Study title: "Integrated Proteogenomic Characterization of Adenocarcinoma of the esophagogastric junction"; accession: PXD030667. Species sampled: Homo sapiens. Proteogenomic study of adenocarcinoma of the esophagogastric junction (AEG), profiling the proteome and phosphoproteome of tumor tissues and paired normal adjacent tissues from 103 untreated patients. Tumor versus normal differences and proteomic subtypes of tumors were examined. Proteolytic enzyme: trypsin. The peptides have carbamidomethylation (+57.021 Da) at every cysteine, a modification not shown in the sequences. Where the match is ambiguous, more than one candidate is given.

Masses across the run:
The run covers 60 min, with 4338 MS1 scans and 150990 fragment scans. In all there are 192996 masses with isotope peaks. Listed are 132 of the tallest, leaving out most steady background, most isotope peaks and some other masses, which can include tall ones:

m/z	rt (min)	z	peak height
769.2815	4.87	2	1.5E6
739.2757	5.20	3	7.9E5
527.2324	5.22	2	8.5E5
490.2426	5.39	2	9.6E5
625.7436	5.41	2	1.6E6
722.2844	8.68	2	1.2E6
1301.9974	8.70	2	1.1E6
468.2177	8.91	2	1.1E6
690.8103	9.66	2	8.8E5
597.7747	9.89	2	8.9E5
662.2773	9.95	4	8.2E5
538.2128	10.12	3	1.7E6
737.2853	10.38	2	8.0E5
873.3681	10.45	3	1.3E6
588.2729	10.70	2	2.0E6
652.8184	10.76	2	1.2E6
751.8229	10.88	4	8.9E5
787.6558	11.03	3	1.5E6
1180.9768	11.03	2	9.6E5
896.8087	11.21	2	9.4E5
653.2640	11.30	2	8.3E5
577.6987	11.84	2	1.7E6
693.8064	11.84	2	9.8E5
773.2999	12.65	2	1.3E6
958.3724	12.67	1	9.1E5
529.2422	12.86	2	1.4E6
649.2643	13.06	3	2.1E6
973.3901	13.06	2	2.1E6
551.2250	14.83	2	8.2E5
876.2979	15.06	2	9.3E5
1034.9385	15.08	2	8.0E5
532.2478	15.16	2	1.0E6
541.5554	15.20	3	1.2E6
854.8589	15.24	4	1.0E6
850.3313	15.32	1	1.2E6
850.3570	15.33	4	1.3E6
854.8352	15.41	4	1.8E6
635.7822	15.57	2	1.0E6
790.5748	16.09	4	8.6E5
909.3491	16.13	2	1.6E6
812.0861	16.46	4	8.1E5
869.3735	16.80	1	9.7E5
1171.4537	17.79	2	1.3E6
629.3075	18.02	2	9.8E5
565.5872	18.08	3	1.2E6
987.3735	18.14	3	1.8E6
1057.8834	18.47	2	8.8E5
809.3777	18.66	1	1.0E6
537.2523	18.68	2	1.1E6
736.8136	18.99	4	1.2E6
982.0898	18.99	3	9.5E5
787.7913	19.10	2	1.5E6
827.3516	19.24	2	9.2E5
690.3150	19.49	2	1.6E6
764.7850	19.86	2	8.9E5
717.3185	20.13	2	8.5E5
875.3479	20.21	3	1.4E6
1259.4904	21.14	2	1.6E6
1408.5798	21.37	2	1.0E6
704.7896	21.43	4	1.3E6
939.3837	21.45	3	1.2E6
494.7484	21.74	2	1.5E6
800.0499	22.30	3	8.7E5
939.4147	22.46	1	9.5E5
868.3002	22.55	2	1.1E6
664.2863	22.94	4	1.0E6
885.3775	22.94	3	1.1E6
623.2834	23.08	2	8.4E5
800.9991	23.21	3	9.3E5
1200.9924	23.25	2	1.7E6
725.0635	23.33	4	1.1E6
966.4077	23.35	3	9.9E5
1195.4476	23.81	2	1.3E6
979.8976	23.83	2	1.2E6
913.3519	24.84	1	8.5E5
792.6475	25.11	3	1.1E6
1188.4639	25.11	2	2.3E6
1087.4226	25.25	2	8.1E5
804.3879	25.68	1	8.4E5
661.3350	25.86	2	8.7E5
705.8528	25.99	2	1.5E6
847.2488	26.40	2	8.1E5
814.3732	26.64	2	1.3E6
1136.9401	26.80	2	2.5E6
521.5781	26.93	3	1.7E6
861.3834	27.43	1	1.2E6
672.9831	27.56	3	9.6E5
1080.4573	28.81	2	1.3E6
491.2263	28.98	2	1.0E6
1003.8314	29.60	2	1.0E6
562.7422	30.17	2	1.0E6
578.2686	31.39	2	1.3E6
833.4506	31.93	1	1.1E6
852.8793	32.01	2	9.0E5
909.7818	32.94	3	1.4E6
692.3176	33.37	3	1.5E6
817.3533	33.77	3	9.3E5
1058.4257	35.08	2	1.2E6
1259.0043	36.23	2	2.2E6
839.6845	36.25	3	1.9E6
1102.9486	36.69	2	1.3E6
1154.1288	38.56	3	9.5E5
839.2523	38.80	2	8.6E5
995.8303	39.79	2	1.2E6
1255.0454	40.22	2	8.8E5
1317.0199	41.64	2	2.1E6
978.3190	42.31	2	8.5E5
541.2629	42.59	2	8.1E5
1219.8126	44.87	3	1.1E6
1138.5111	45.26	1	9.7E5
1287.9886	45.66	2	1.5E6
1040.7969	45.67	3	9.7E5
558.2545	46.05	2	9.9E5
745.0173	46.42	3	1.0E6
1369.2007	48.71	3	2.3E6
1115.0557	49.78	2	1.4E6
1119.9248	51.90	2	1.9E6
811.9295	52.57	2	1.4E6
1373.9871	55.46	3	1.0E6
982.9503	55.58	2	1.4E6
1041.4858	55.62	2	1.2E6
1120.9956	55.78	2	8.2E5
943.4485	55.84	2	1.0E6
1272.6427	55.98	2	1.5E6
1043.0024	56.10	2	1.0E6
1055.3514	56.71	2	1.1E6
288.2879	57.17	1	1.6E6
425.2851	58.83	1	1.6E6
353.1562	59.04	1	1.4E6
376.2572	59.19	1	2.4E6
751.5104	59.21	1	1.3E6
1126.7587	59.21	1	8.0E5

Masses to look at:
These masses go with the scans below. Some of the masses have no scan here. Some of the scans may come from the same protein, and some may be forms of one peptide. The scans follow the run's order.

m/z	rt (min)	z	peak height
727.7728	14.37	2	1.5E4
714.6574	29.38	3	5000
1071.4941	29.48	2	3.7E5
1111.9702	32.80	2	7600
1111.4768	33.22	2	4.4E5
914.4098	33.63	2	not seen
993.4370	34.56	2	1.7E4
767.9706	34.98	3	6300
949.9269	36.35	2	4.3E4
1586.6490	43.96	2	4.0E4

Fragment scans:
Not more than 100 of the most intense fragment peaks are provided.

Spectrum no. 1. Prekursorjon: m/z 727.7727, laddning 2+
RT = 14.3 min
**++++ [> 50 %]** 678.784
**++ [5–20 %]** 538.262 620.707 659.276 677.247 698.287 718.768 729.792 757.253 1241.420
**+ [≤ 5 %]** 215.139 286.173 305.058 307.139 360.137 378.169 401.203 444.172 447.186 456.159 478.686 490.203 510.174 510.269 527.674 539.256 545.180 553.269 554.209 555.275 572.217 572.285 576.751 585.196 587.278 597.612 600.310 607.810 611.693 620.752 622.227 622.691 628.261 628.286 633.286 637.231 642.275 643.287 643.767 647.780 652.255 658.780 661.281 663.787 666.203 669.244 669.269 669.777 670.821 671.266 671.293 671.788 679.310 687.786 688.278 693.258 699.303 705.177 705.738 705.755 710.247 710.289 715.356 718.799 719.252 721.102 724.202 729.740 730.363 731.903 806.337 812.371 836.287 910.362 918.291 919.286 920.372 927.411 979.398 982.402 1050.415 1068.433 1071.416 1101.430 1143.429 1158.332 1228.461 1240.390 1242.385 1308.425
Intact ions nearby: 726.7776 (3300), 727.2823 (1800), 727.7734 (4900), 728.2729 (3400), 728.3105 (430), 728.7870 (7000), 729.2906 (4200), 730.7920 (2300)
Annotated peaks:
| m/z | ion |
|---|---|
| 307.139 | y2 +CK |
| 545.180 | y4 +S[Phospho]A |
| 757.253 | y6 +PD |
| 527.674 | y8^2 +HC |
| 585.196 | y9^2 +D |
| 1240.390 | y10 +A |
| 620.707 | y10^2 |
| 677.247 | y11^2 +I |
| 215.139 | b2 +TI |
| 286.173 | b3 +A |
| 401.203 | b4 +D |
| 538.262 | b5 +H |
| 698.287 | b6 +C |
| 910.362 | b8 +PD |
| 1308.425 | b11 +S[Phospho]AC |
| 659.276 | y6-H3PO4 |
| 478.686 | y8-H3PO4^2 |
| 1071.416 | y9-H3PO4 |
| 611.693 | y10-H2O^2 |
| 628.261 | y11-H3PO4^2 |
| 979.398 | b9-H3PO4 |
| 490.203 | b9-H3PO4^2 |
| 1050.415 | b10-H3PO4 |
| 678.784 | parent-H3PO4^2 |
| 718.768 | parent-H2O^2 |
| 719.252 | parent-NH3^2 |
| 510.174 | DHCP internal |
Plausible peptides:
1) TIADHCPDS[Phospho]ACK, almost certain
Protein: Catenin alpha-1 (CTNNA1, P35221)

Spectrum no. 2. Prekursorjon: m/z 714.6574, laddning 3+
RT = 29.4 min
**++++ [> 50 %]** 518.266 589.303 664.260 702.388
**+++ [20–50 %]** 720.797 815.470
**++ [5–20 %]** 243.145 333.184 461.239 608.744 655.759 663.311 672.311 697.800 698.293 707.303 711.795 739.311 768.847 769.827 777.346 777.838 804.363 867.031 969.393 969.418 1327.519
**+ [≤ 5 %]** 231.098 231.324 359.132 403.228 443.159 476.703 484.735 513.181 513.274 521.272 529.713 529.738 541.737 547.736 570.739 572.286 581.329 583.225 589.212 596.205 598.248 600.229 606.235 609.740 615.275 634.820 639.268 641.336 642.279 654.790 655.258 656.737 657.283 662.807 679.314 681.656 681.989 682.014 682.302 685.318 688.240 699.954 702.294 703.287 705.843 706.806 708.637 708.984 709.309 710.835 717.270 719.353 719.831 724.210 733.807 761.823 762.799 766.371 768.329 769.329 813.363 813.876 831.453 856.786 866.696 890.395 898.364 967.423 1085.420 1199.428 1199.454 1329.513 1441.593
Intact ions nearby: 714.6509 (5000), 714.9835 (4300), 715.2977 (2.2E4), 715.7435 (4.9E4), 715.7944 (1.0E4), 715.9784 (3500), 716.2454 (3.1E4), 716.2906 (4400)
Annotated peaks:
| m/z | ion |
|---|---|
| 333.184 | y3 +SAR |
| 461.239 | y4 +Q |
| 518.266 | y5 +G |
| 589.303 | y6 +A |
| 702.388 | y7 +I |
| 815.470 | y8 +L |
| 766.371 | y14^2 |
| 739.311 | b6 |
| 969.393 | b8 +TE |
| 1199.454 | b10 +DD |
| 600.229 | b10^2 |
| 1327.519 | b11 +Q |
| 664.260 | b11^2 |
| 720.797 | b12^2 +L |
| 777.346 | b13^2 +I |
| 521.272 | y10-NH3^2 |
| 890.395 | y16-H2O^2 |
| 513.274 | b5-H3PO4 |
| 641.336 | b6-H3PO4 |
| 615.275 | b11-H3PO4^2 |
| 655.258 | b11-H2O^2 |
| 711.795 | b12-H2O^2 |
| 768.329 | b13-H2O^2 |
| 708.984 | parent-NH3^3 |
| 231.098 | TE internal |
Plausible peptides:
1) SRTS[Phospho]VQTEDDQLIAGQSAR, about even
2) S[Phospho]RTSVQTEDDQLIAGQSAR, about even
3) SRT[Phospho]SVQTEDDQLIAGQSAR, less likely
Protein: Catenin alpha-1 (CTNNA1, P35221) (or a close relative)

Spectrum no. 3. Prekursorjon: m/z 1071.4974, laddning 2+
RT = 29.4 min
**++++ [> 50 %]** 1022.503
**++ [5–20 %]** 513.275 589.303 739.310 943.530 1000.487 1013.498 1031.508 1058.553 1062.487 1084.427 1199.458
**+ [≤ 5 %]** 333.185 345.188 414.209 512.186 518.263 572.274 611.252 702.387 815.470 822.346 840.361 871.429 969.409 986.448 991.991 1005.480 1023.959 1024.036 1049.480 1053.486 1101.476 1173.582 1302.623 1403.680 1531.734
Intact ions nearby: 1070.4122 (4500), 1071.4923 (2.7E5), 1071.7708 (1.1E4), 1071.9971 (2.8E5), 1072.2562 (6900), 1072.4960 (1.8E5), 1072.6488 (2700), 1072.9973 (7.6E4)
Annotated peaks:
| m/z | ion |
|---|---|
| 333.185 | y3 +SAR |
| 518.263 | y5 +GQ |
| 589.303 | y6 +A |
| 702.387 | y7 +I |
| 815.470 | y8 +L |
| 943.530 | y9 +Q |
| 1058.553 | y10 +D |
| 1173.582 | y11 +D |
| 1302.623 | y12 +E |
| 1403.680 | y13 +T |
| 1531.734 | y14 +Q |
| 345.188 | b3 +SRT |
| 512.186 | b4 +S[Phospho] |
| 611.252 | b5 +V |
| 739.310 | b6 +Q |
| 840.361 | b7 +T |
| 969.409 | b8 +E |
| 1084.427 | b9 +D |
| 1199.458 | b10 +D |
| 572.274 | y6-NH3 |
| 414.209 | b4-H3PO4 |
| 513.275 | b5-H3PO4 |
| 822.346 | b7-H2O |
| 871.429 | b8-H3PO4 |
| 986.448 | b9-H3PO4 |
| 1101.476 | b10-H3PO4 |
| 1022.503 | parent-H3PO4^2 |
| 1062.487 | parent-H2O^2 |
Plausible peptides:
1) SRTS[Phospho]VQTEDDQLIAGQSAR, highly likely
2) SRT[Phospho]SVQTEDDQLIAGQSAR, less likely
Protein: Catenin alpha-1 (CTNNA1, P35221) (or a close relative)

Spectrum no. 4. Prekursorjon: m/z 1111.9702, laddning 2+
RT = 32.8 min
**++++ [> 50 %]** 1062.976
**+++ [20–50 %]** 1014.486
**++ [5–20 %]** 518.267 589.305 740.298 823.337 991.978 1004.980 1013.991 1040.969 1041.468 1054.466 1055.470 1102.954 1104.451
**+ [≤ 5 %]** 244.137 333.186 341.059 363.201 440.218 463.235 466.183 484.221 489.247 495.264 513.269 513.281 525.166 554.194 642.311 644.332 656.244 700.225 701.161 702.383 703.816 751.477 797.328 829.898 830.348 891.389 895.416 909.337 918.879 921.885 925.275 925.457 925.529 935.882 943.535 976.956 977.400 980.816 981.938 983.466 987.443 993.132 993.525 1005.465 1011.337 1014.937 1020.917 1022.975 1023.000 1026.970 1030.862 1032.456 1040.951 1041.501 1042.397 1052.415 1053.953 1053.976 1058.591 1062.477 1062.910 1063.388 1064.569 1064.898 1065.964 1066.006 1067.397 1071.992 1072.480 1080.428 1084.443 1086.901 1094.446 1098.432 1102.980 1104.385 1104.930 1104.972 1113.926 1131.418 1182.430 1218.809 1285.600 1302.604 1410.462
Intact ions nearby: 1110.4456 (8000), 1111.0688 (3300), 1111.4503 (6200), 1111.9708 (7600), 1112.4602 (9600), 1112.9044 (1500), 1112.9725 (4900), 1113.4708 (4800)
Annotated peaks:
| m/z | ion |
|---|---|
| 333.186 | y3 +SAR |
| 518.267 | y5 +GQ |
| 589.305 | y6 +A |
| 702.383 | y7 +I |
| 943.535 | y9 +QL |
| 1302.604 | y12 +EDD |
| 244.137 | b2 +SR |
| 925.529 | y9-H2O |
| 1285.600 | y12-NH3 |
| 891.389 | y16-NH3^2 |
| 823.337 | b7-H3PO4 |
| 1067.397 | b9-H3PO4 |
| 1182.430 | b10-H3PO4 |
| 1062.976 | parent-H3PO4^2 |
| 1102.954 | parent-H2O^2 |
Plausible peptides:
1) SRT[Phospho]S[Phospho]VQ[Deamidated]TEDDQLIAGQSAR, less likely
2) S[Phospho]RTSVQT[Phospho]EDDQLIAGQSAR via the M+1 peak, less likely
Protein: Catenin alpha-1 (CTNNA1, P35221) (or a close relative), if the peptide is right

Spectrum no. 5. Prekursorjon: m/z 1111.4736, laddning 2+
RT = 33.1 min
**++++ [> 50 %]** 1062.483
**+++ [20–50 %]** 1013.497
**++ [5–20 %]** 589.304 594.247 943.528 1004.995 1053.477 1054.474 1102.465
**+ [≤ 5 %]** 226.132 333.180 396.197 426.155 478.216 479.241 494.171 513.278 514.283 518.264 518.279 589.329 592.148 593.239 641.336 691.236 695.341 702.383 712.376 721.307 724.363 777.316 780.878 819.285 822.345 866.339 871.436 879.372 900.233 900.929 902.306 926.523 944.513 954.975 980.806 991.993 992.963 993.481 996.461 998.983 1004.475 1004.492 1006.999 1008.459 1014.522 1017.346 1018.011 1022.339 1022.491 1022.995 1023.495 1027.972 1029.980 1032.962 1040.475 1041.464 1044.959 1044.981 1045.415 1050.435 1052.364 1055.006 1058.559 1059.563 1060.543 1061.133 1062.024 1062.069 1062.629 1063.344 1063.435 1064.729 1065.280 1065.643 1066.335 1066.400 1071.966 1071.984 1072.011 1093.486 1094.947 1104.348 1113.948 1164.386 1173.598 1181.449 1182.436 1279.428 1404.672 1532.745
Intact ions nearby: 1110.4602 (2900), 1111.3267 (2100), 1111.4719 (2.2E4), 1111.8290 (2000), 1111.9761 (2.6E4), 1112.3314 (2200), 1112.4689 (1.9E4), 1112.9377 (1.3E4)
Compared with scan 3, this peptide measures about 79.95 Da heavier. The peaks in common include that scan's y5, y6, y7, y9, y10 and y11. Moved by the same mass: scan 3's b4 to 592.148, b9 to 1164.386, b10 to 1279.428.
Annotated peaks:
| m/z | ion |
|---|---|
| 518.264 | y5 |
| 589.304 | y6 +A |
| 702.383 | y7 +I |
| 943.528 | y9 +QL |
| 1058.559 | y10 +D |
| 1173.598 | y11 +D |
| 1027.972 | y18^2 |
| 592.148 | b4 |
| 819.285 | b6 +VQ |
| 1164.386 | b9 +TED |
| 1279.428 | b10 +D |
| 926.523 | y9-NH3 |
| 900.929 | y17-H3PO4^2 |
| 226.132 | b2-H3PO4 |
| 494.171 | b4-H3PO4 |
| 593.239 | b5-H3PO4 |
| 721.307 | b6-H3PO4 |
| 822.345 | b7-H3PO4 |
| 902.306 | b7-H2O |
| 1066.400 | b9-H3PO4 |
| 1181.449 | b10-H3PO4 |
| 1062.483 | parent-H3PO4^2 |
| 1102.465 | parent-H2O^2 |
Plausible peptides:
1) S[Phospho]RTS[Phospho]VQTEDDQLIAGQSAR, more likely than not
2) S[Phospho]RT[Phospho]SVQTEDDQLIAGQSAR, less likely
3) S[Phospho]RTSVQT[Phospho]EDDQLIAGQSAR, less likely
Protein: Catenin alpha-1 (CTNNA1, P35221) (or a close relative)

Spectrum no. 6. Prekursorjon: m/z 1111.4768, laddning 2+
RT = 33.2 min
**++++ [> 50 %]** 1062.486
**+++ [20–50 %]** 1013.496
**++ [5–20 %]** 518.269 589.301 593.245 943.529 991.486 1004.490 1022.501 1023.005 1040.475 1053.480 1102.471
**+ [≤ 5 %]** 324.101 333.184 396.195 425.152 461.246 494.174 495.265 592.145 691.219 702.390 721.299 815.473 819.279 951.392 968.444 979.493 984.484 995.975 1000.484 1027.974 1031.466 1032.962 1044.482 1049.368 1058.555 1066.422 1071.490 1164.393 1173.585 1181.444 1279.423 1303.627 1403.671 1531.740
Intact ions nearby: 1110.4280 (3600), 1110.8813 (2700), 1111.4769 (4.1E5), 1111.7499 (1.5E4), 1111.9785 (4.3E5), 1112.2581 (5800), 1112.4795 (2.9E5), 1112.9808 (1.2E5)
Compared with scan 3, this peptide measures about 79.96 Da heavier. Recurring here: scan 3's y6, y7, y8, y9, y10, y11, y13 and y14. Shifted by that mass: scan 3's b3 to 425.152, b4 to 592.145, b5 to 691.219, b6 to 819.279, b8 to 1049.368.
Annotated peaks:
| m/z | ion |
|---|---|
| 333.184 | y3 +SAR |
| 461.246 | y4 +Q |
| 518.269 | y5 +G |
| 589.301 | y6 +A |
| 702.390 | y7 +I |
| 815.473 | y8 +L |
| 943.529 | y9 +Q |
| 1058.555 | y10 +D |
| 1173.585 | y11 +D |
| 1403.671 | y13 +TE |
| 1531.740 | y14 +Q |
| 1027.974 | y18^2 |
| 324.101 | b2 +S[Phospho]R |
| 425.152 | b3 +T |
| 592.145 | b4 +S[Phospho] |
| 691.219 | b5 +V |
| 819.279 | b6 +Q |
| 1049.368 | b8 +TE |
| 1164.393 | b9 +D |
| 1279.423 | b10 +D |
| 494.174 | b4-H3PO4 |
| 593.245 | b5-H3PO4 |
| 721.299 | b6-H3PO4 |
| 951.392 | b8-H3PO4 |
| 1066.422 | b9-H3PO4 |
| 1181.444 | b10-H3PO4 |
| 1062.486 | parent-H3PO4^2 |
| 1102.471 | parent-H2O^2 |
Plausible peptides:
1) S[Phospho]RTS[Phospho]VQTEDDQLIAGQSAR, more likely than not
2) SRT[Phospho]S[Phospho]VQTEDDQLIAGQSAR, less likely
3) S[Phospho]RT[Phospho]SVQTEDDQLIAGQSAR, less likely
Protein: Catenin alpha-1 (CTNNA1, P35221) (or a close relative)

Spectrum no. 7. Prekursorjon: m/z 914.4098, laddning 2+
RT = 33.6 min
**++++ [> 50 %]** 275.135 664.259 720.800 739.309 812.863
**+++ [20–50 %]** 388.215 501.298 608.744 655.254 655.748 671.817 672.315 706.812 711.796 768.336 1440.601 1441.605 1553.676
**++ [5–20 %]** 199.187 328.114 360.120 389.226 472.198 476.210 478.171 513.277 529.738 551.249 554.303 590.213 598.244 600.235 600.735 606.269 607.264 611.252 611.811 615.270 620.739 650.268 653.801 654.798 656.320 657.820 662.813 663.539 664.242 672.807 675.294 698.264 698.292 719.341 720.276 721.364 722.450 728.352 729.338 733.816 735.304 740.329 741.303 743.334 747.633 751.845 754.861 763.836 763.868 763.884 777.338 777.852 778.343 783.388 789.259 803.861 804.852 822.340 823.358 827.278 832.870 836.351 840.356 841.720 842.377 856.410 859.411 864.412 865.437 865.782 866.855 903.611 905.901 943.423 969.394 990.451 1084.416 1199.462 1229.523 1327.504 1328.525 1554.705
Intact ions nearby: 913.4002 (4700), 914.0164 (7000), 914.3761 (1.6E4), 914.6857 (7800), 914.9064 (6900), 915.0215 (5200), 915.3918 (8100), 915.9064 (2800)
Relative to scan 3, the neutral mass is about 314.18 Da lighter. Recurring here: that scan's b5, b6, b7, b8, b9 and b10. Moved by the same mass: scan 3's y6 to 275.135 (y3 here), y7 to 388.215 (y4 here), y8 to 501.298 (y5 here), y11 to 859.411 (y8 here).
Annotated peaks:
| m/z | ion |
|---|---|
| 275.135 | y3 +AGQ |
| 388.215 | y4 +I |
| 501.298 | y5 +L |
| 859.411 | y8 +DDQ |
| 611.252 | b5 |
| 739.309 | b6 +Q |
| 840.356 | b7 +T |
| 969.394 | b8 +E |
| 1084.416 | b9 +D |
| 1199.462 | b10 +D |
| 600.235 | b10^2 |
| 1327.504 | b11 +Q |
| 664.259 | b11^2 |
| 1440.601 | b12 +L |
| 720.800 | b12^2 |
| 1553.676 | b13 +I |
| 777.338 | b13^2 |
| 812.863 | b14^2 +A |
| 842.377 | y8-NH3 |
| 513.277 | b5-H3PO4 |
| 822.340 | b7-H2O |
| 551.249 | b10-H3PO4^2 |
| 1229.523 | b11-H3PO4 |
| 615.270 | b11-H3PO4^2 |
| 655.254 | b11-H2O^2 |
| 655.748 | b11-NH3^2 |
| 671.817 | b12-H3PO4^2 |
| 711.796 | b12-H2O^2 |
| 728.352 | b13-H3PO4^2 |
| 768.336 | b13-H2O^2 |
| 763.868 | b14-H3PO4^2 |
| 803.861 | b14-H2O^2 |
| 832.870 | b15-NH3^2 |
| 865.437 | parent-H3PO4^2 |
| 905.901 | parent-NH3^2 |
| 472.198 | DDQL internal |
| 600.735 | b10^2 M+1 |
| 672.315 | b12-H3PO4^2 M+1 |
| 1441.605 | b12 M+1 |
Plausible peptides:
1) SRTS[Phospho]VQTEDDQLIAGQ, about even
2) S[Phospho]RTSVQTEDDQLIAGQ, less likely
3) SRT[Phospho]SVQTEDDQLIAGQ, less likely
Protein: Catenin alpha-1 (CTNNA1, P35221) (or a close relative)

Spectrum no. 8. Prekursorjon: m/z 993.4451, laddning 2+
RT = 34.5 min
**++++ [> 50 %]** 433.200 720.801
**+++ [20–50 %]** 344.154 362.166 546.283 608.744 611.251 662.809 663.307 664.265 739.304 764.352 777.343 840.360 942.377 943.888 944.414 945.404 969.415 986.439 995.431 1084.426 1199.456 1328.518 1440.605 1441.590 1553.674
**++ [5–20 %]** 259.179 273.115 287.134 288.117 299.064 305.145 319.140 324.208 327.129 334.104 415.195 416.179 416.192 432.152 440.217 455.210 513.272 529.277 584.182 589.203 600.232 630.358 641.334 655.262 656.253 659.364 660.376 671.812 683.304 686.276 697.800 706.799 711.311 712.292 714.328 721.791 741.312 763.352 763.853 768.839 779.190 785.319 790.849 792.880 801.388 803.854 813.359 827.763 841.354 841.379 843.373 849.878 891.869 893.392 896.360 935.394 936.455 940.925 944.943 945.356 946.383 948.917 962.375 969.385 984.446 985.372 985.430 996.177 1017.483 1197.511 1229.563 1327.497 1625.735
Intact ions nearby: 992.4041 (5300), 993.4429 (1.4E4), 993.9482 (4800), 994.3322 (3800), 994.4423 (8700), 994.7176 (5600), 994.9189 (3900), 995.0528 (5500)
Relative to scan 3, the neutral mass is about 156.10 Da lighter. Recurring here: scan 3's b5, b6, b7, b8, b9 and b10. Moved by the same mass: that scan's y5 to 362.166 (y4 here), y6 to 433.200 (y5 here), y7 to 546.283 (y6 here), y8 to 659.364 (y7 here), y11 to 1017.483 (y10 here).
Annotated peaks:
| m/z | ion |
|---|---|
| 305.145 | y3 +QSA |
| 362.166 | y4 +G |
| 433.200 | y5 +A |
| 546.283 | y6 +I |
| 659.364 | y7 +L |
| 1017.483 | y10 +DDQ |
| 611.251 | b5 |
| 739.304 | b6 +Q |
| 840.360 | b7 +T |
| 969.415 | b8 +E |
| 1084.426 | b9 +D |
| 1199.456 | b10 +D |
| 600.232 | b10^2 |
| 1327.497 | b11 +Q |
| 664.265 | b11^2 |
| 1440.605 | b12 +L |
| 720.801 | b12^2 |
| 1553.674 | b13 +I |
| 777.343 | b13^2 |
| 841.379 | b15^2 +AG |
| 948.917 | b17^2 +QS |
| 287.134 | y3-H2O |
| 288.117 | y3-NH3 |
| 344.154 | y4-H2O |
| 415.195 | y5-H2O |
| 416.179 | y5-NH3 |
| 940.925 | y17-H2O^2 |
| 513.272 | b5-H3PO4 |
| 641.334 | b6-H3PO4 |
| 986.439 | b9-H3PO4 |
| 655.262 | b11-H2O^2 |
| 671.812 | b12-H3PO4^2 |
| 712.292 | b12-NH3^2 |
| 768.839 | b13-NH3^2 |
| 803.854 | b14-H2O^2 |
| 711.311 | a6 |
| 984.446 | parent-H2O^2 |
Plausible peptides:
1) SRTS[Phospho]VQTEDDQLIAGQSA, more likely than not
2) SRT[Phospho]SVQTEDDQLIAGQSA, less likely
3) S[Phospho]RTSVQTEDDQLIAGQSA, less likely
Protein: Catenin alpha-1 (CTNNA1, P35221) (or a close relative)

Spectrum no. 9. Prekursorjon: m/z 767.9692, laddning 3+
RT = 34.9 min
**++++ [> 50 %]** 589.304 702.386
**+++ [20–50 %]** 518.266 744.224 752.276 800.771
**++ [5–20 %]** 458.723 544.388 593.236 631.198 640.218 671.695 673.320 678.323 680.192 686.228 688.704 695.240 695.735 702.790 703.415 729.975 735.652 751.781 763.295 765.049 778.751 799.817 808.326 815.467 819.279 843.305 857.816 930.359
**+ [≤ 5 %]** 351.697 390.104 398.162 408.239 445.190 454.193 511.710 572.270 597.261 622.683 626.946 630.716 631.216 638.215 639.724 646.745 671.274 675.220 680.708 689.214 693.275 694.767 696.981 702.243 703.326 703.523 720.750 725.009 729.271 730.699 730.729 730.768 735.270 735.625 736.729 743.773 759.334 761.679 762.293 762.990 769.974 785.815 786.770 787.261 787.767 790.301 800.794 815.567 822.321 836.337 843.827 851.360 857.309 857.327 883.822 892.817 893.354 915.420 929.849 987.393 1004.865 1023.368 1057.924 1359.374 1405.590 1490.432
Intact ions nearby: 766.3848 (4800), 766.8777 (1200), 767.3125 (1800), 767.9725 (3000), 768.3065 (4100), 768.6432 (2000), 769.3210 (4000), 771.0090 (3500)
Against scan 3, this peptide measures about 159.91 Da heavier. Shared peaks include scan 3's y5, y6, y7 and y8. Shifted by that mass: that scan's b10 to 1359.374.
Annotated peaks:
| m/z | ion |
|---|---|
| 518.266 | y5 |
| 589.304 | y6 +A |
| 702.386 | y7 +I |
| 351.697 | y7^2 |
| 815.467 | y8 +L |
| 408.239 | y8^2 |
| 819.279 | b6 |
| 622.683 | b9^2 +T[Phospho]ED |
| 1359.374 | b10 +D |
| 680.192 | b10^2 |
| 744.224 | b11^2 +Q |
| 800.771 | b12^2 +L |
| 857.309 | b13^2 +I |
| 593.236 | b5-H3PO4 |
| 695.240 | b11-H3PO4^2 |
| 751.781 | b12-H3PO4^2 |
| 808.326 | b13-H3PO4^2 |
| 883.822 | b14-H2O^2 |
| 762.293 | parent-NH3^3 |
| 695.735 | b11-H3PO4^2 M+1 |
| 857.816 | b13^2 M+1 |
Plausible peptides:
1) S[Phospho]RTS[Phospho]VQT[Phospho]EDDQLIAGQSAR, about even
2) S[Phospho]RT[Phospho]SVQT[Phospho]EDDQLIAGQSAR, less likely
3) SRT[Phospho]S[Phospho]VQT[Phospho]EDDQLIAGQSAR, less likely
Protein: Catenin alpha-1 (CTNNA1, P35221) (or a close relative)

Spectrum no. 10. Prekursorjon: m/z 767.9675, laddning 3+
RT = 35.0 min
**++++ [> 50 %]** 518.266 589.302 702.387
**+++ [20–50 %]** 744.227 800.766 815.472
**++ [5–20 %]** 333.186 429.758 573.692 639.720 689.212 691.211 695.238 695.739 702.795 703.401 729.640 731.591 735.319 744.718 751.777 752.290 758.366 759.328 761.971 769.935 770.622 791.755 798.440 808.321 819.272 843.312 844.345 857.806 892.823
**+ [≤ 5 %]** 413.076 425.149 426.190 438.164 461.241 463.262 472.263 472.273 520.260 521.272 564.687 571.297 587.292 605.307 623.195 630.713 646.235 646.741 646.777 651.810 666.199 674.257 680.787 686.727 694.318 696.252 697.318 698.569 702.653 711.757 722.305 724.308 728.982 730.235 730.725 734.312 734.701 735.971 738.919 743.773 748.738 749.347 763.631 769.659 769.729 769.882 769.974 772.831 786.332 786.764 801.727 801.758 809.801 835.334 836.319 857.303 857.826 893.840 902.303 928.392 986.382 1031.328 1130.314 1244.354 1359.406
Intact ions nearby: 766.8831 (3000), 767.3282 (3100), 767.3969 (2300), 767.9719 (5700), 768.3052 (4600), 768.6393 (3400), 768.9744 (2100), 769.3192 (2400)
Against scan 3, the neutral mass is about 159.90 Da heavier. The peaks in common include that scan's y3, y5, y6, y7 and y8. Moved by the same mass: that scan's b9 to 1244.354.
Annotated peaks:
| m/z | ion |
|---|---|
| 333.186 | y3 +SAR |
| 461.241 | y4 +Q |
| 518.266 | y5 +G |
| 589.302 | y6 +A |
| 702.387 | y7 +I |
| 815.472 | y8 +L |
| 472.273 | y9^2 +Q |
| 587.292 | y11^2 +DD |
| 651.810 | y12^2 +E |
| 425.149 | b3 +S[Phospho]RT |
| 691.211 | b5 +S[Phospho]V |
| 819.272 | b6 +Q |
| 1244.354 | b9 +T[Phospho]ED |
| 1359.406 | b10 +D |
| 744.227 | b11^2 +Q |
| 800.766 | b12^2 +L |
| 857.303 | b13^2 +I |
| 892.823 | b14^2 +A |
| 571.297 | y6-H2O |
| 798.440 | y8-NH3 |
| 463.262 | y9-H2O^2 |
| 521.272 | y10-NH3^2 |
| 902.303 | b7-H3PO4 |
| 573.692 | b9-H3PO4^2 |
| 695.238 | b11-H3PO4^2 |
| 751.777 | b12-H3PO4^2 |
| 791.755 | b12-H2O^2 |
| 808.321 | b13-H3PO4^2 |
| 735.319 | parent-H3PO4^3 |
| 761.971 | parent-H2O^3 |
| 695.739 | b11-H3PO4^2 M+1 |
Plausible peptides:
1) S[Phospho]RTS[Phospho]VQT[Phospho]EDDQLIAGQSAR, more likely than not
2) SRT[Phospho]S[Phospho]VQT[Phospho]EDDQLIAGQSAR, less likely
3) S[Phospho]RT[Phospho]SVQT[Phospho]EDDQLIAGQSAR, less likely
Protein: Catenin alpha-1 (CTNNA1, P35221) (or a close relative)

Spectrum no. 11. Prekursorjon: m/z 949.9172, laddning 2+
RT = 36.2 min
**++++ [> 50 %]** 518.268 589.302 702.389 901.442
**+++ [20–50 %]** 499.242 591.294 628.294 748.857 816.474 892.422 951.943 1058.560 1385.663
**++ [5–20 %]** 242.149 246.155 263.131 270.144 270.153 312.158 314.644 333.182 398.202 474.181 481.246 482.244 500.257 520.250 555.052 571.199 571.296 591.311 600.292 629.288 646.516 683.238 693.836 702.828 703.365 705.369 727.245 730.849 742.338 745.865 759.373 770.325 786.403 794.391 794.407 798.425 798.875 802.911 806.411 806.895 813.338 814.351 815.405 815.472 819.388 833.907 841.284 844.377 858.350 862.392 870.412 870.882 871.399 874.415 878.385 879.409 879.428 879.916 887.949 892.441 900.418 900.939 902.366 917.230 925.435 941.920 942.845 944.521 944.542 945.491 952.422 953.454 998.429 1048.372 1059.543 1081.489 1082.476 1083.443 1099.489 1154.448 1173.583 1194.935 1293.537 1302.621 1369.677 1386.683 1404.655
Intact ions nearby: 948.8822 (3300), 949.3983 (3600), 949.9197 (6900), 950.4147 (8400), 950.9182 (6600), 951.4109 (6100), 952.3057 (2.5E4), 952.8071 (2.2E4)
Compared with scan 3, this peptide measures about 243.16 Da lighter. The peaks in common include that scan's y3, y5, y6, y7, y8, y10, y11 and y12. Shifted by that mass: that scan's b9 to 841.284 (b7 here).
Annotated peaks:
| m/z | ion |
|---|---|
| 246.155 | y2 +AR |
| 333.182 | y3 +S |
| 518.268 | y5 +GQ |
| 589.302 | y6 +A |
| 702.389 | y7 +I |
| 815.472 | y8 +L |
| 1058.560 | y10 +DQ |
| 1173.583 | y11 +D |
| 1302.621 | y12 +E |
| 742.338 | y13^2 +T[Phospho] |
| 841.284 | b7 |
| 500.257 | y5-H2O |
| 571.296 | y6-H2O |
| 1385.663 | y13-H3PO4 |
| 806.895 | y15-H3PO4^2 |
| 270.144 | b3-H2O |
| 398.202 | b4-H2O |
| 499.242 | b5-H3PO4 |
| 628.294 | b6-H3PO4 |
| 858.350 | b8-H3PO4 |
| 1099.489 | b10-H3PO4 |
| 1293.537 | b11-NH3 |
| 900.939 | parent-H3PO4^2 |
| 242.149 | IAG internal |
Plausible peptides:
1) TSVQT[Phospho]EDDQLIAGQSAR, highly likely
Protein: Catenin alpha-1 (CTNNA1, P35221) (or a close relative)

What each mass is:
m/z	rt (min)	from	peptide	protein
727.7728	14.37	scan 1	TIADHCPDS[Phospho]ACK	CTNNA1
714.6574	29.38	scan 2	SRTS[Phospho]VQTEDDQLIAGQSAR (site uncertain)	CTNNA1 (or a close relative)
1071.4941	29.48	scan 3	SRTS[Phospho]VQTEDDQLIAGQSAR (site uncertain)	CTNNA1 (or a close relative)
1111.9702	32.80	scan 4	SRT[Phospho]S[Phospho]VQ[Deamidated]TEDDQLIAGQSAR (only a guess)	CTNNA1 (or a close relative), if the peptide is right
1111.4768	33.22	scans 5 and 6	S[Phospho]RTS[Phospho]VQTEDDQLIAGQSAR (site uncertain)	CTNNA1 (or a close relative)
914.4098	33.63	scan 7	SRTS[Phospho]VQTEDDQLIAGQ (site uncertain)	CTNNA1 (or a close relative)
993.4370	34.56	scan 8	SRTS[Phospho]VQTEDDQLIAGQSA (site uncertain)	CTNNA1 (or a close relative)
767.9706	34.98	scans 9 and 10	S[Phospho]RTS[Phospho]VQT[Phospho]EDDQLIAGQSAR (site uncertain)	CTNNA1 (or a close relative)
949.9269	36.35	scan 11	TSVQT[Phospho]EDDQLIAGQSAR	CTNNA1 (or a close relative)
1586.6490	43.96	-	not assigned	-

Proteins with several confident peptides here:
- Scans 1, 2, 3, 5, 6, 7, 8, 9, 10 and 11: 5 peptides of Catenin alpha-1 (CTNNA1, P35221). These scans cover residues 652-670 and 762-773 of its 906 residues. 4 of the peptides could also come from a close relative. Scan 4 may belong here too.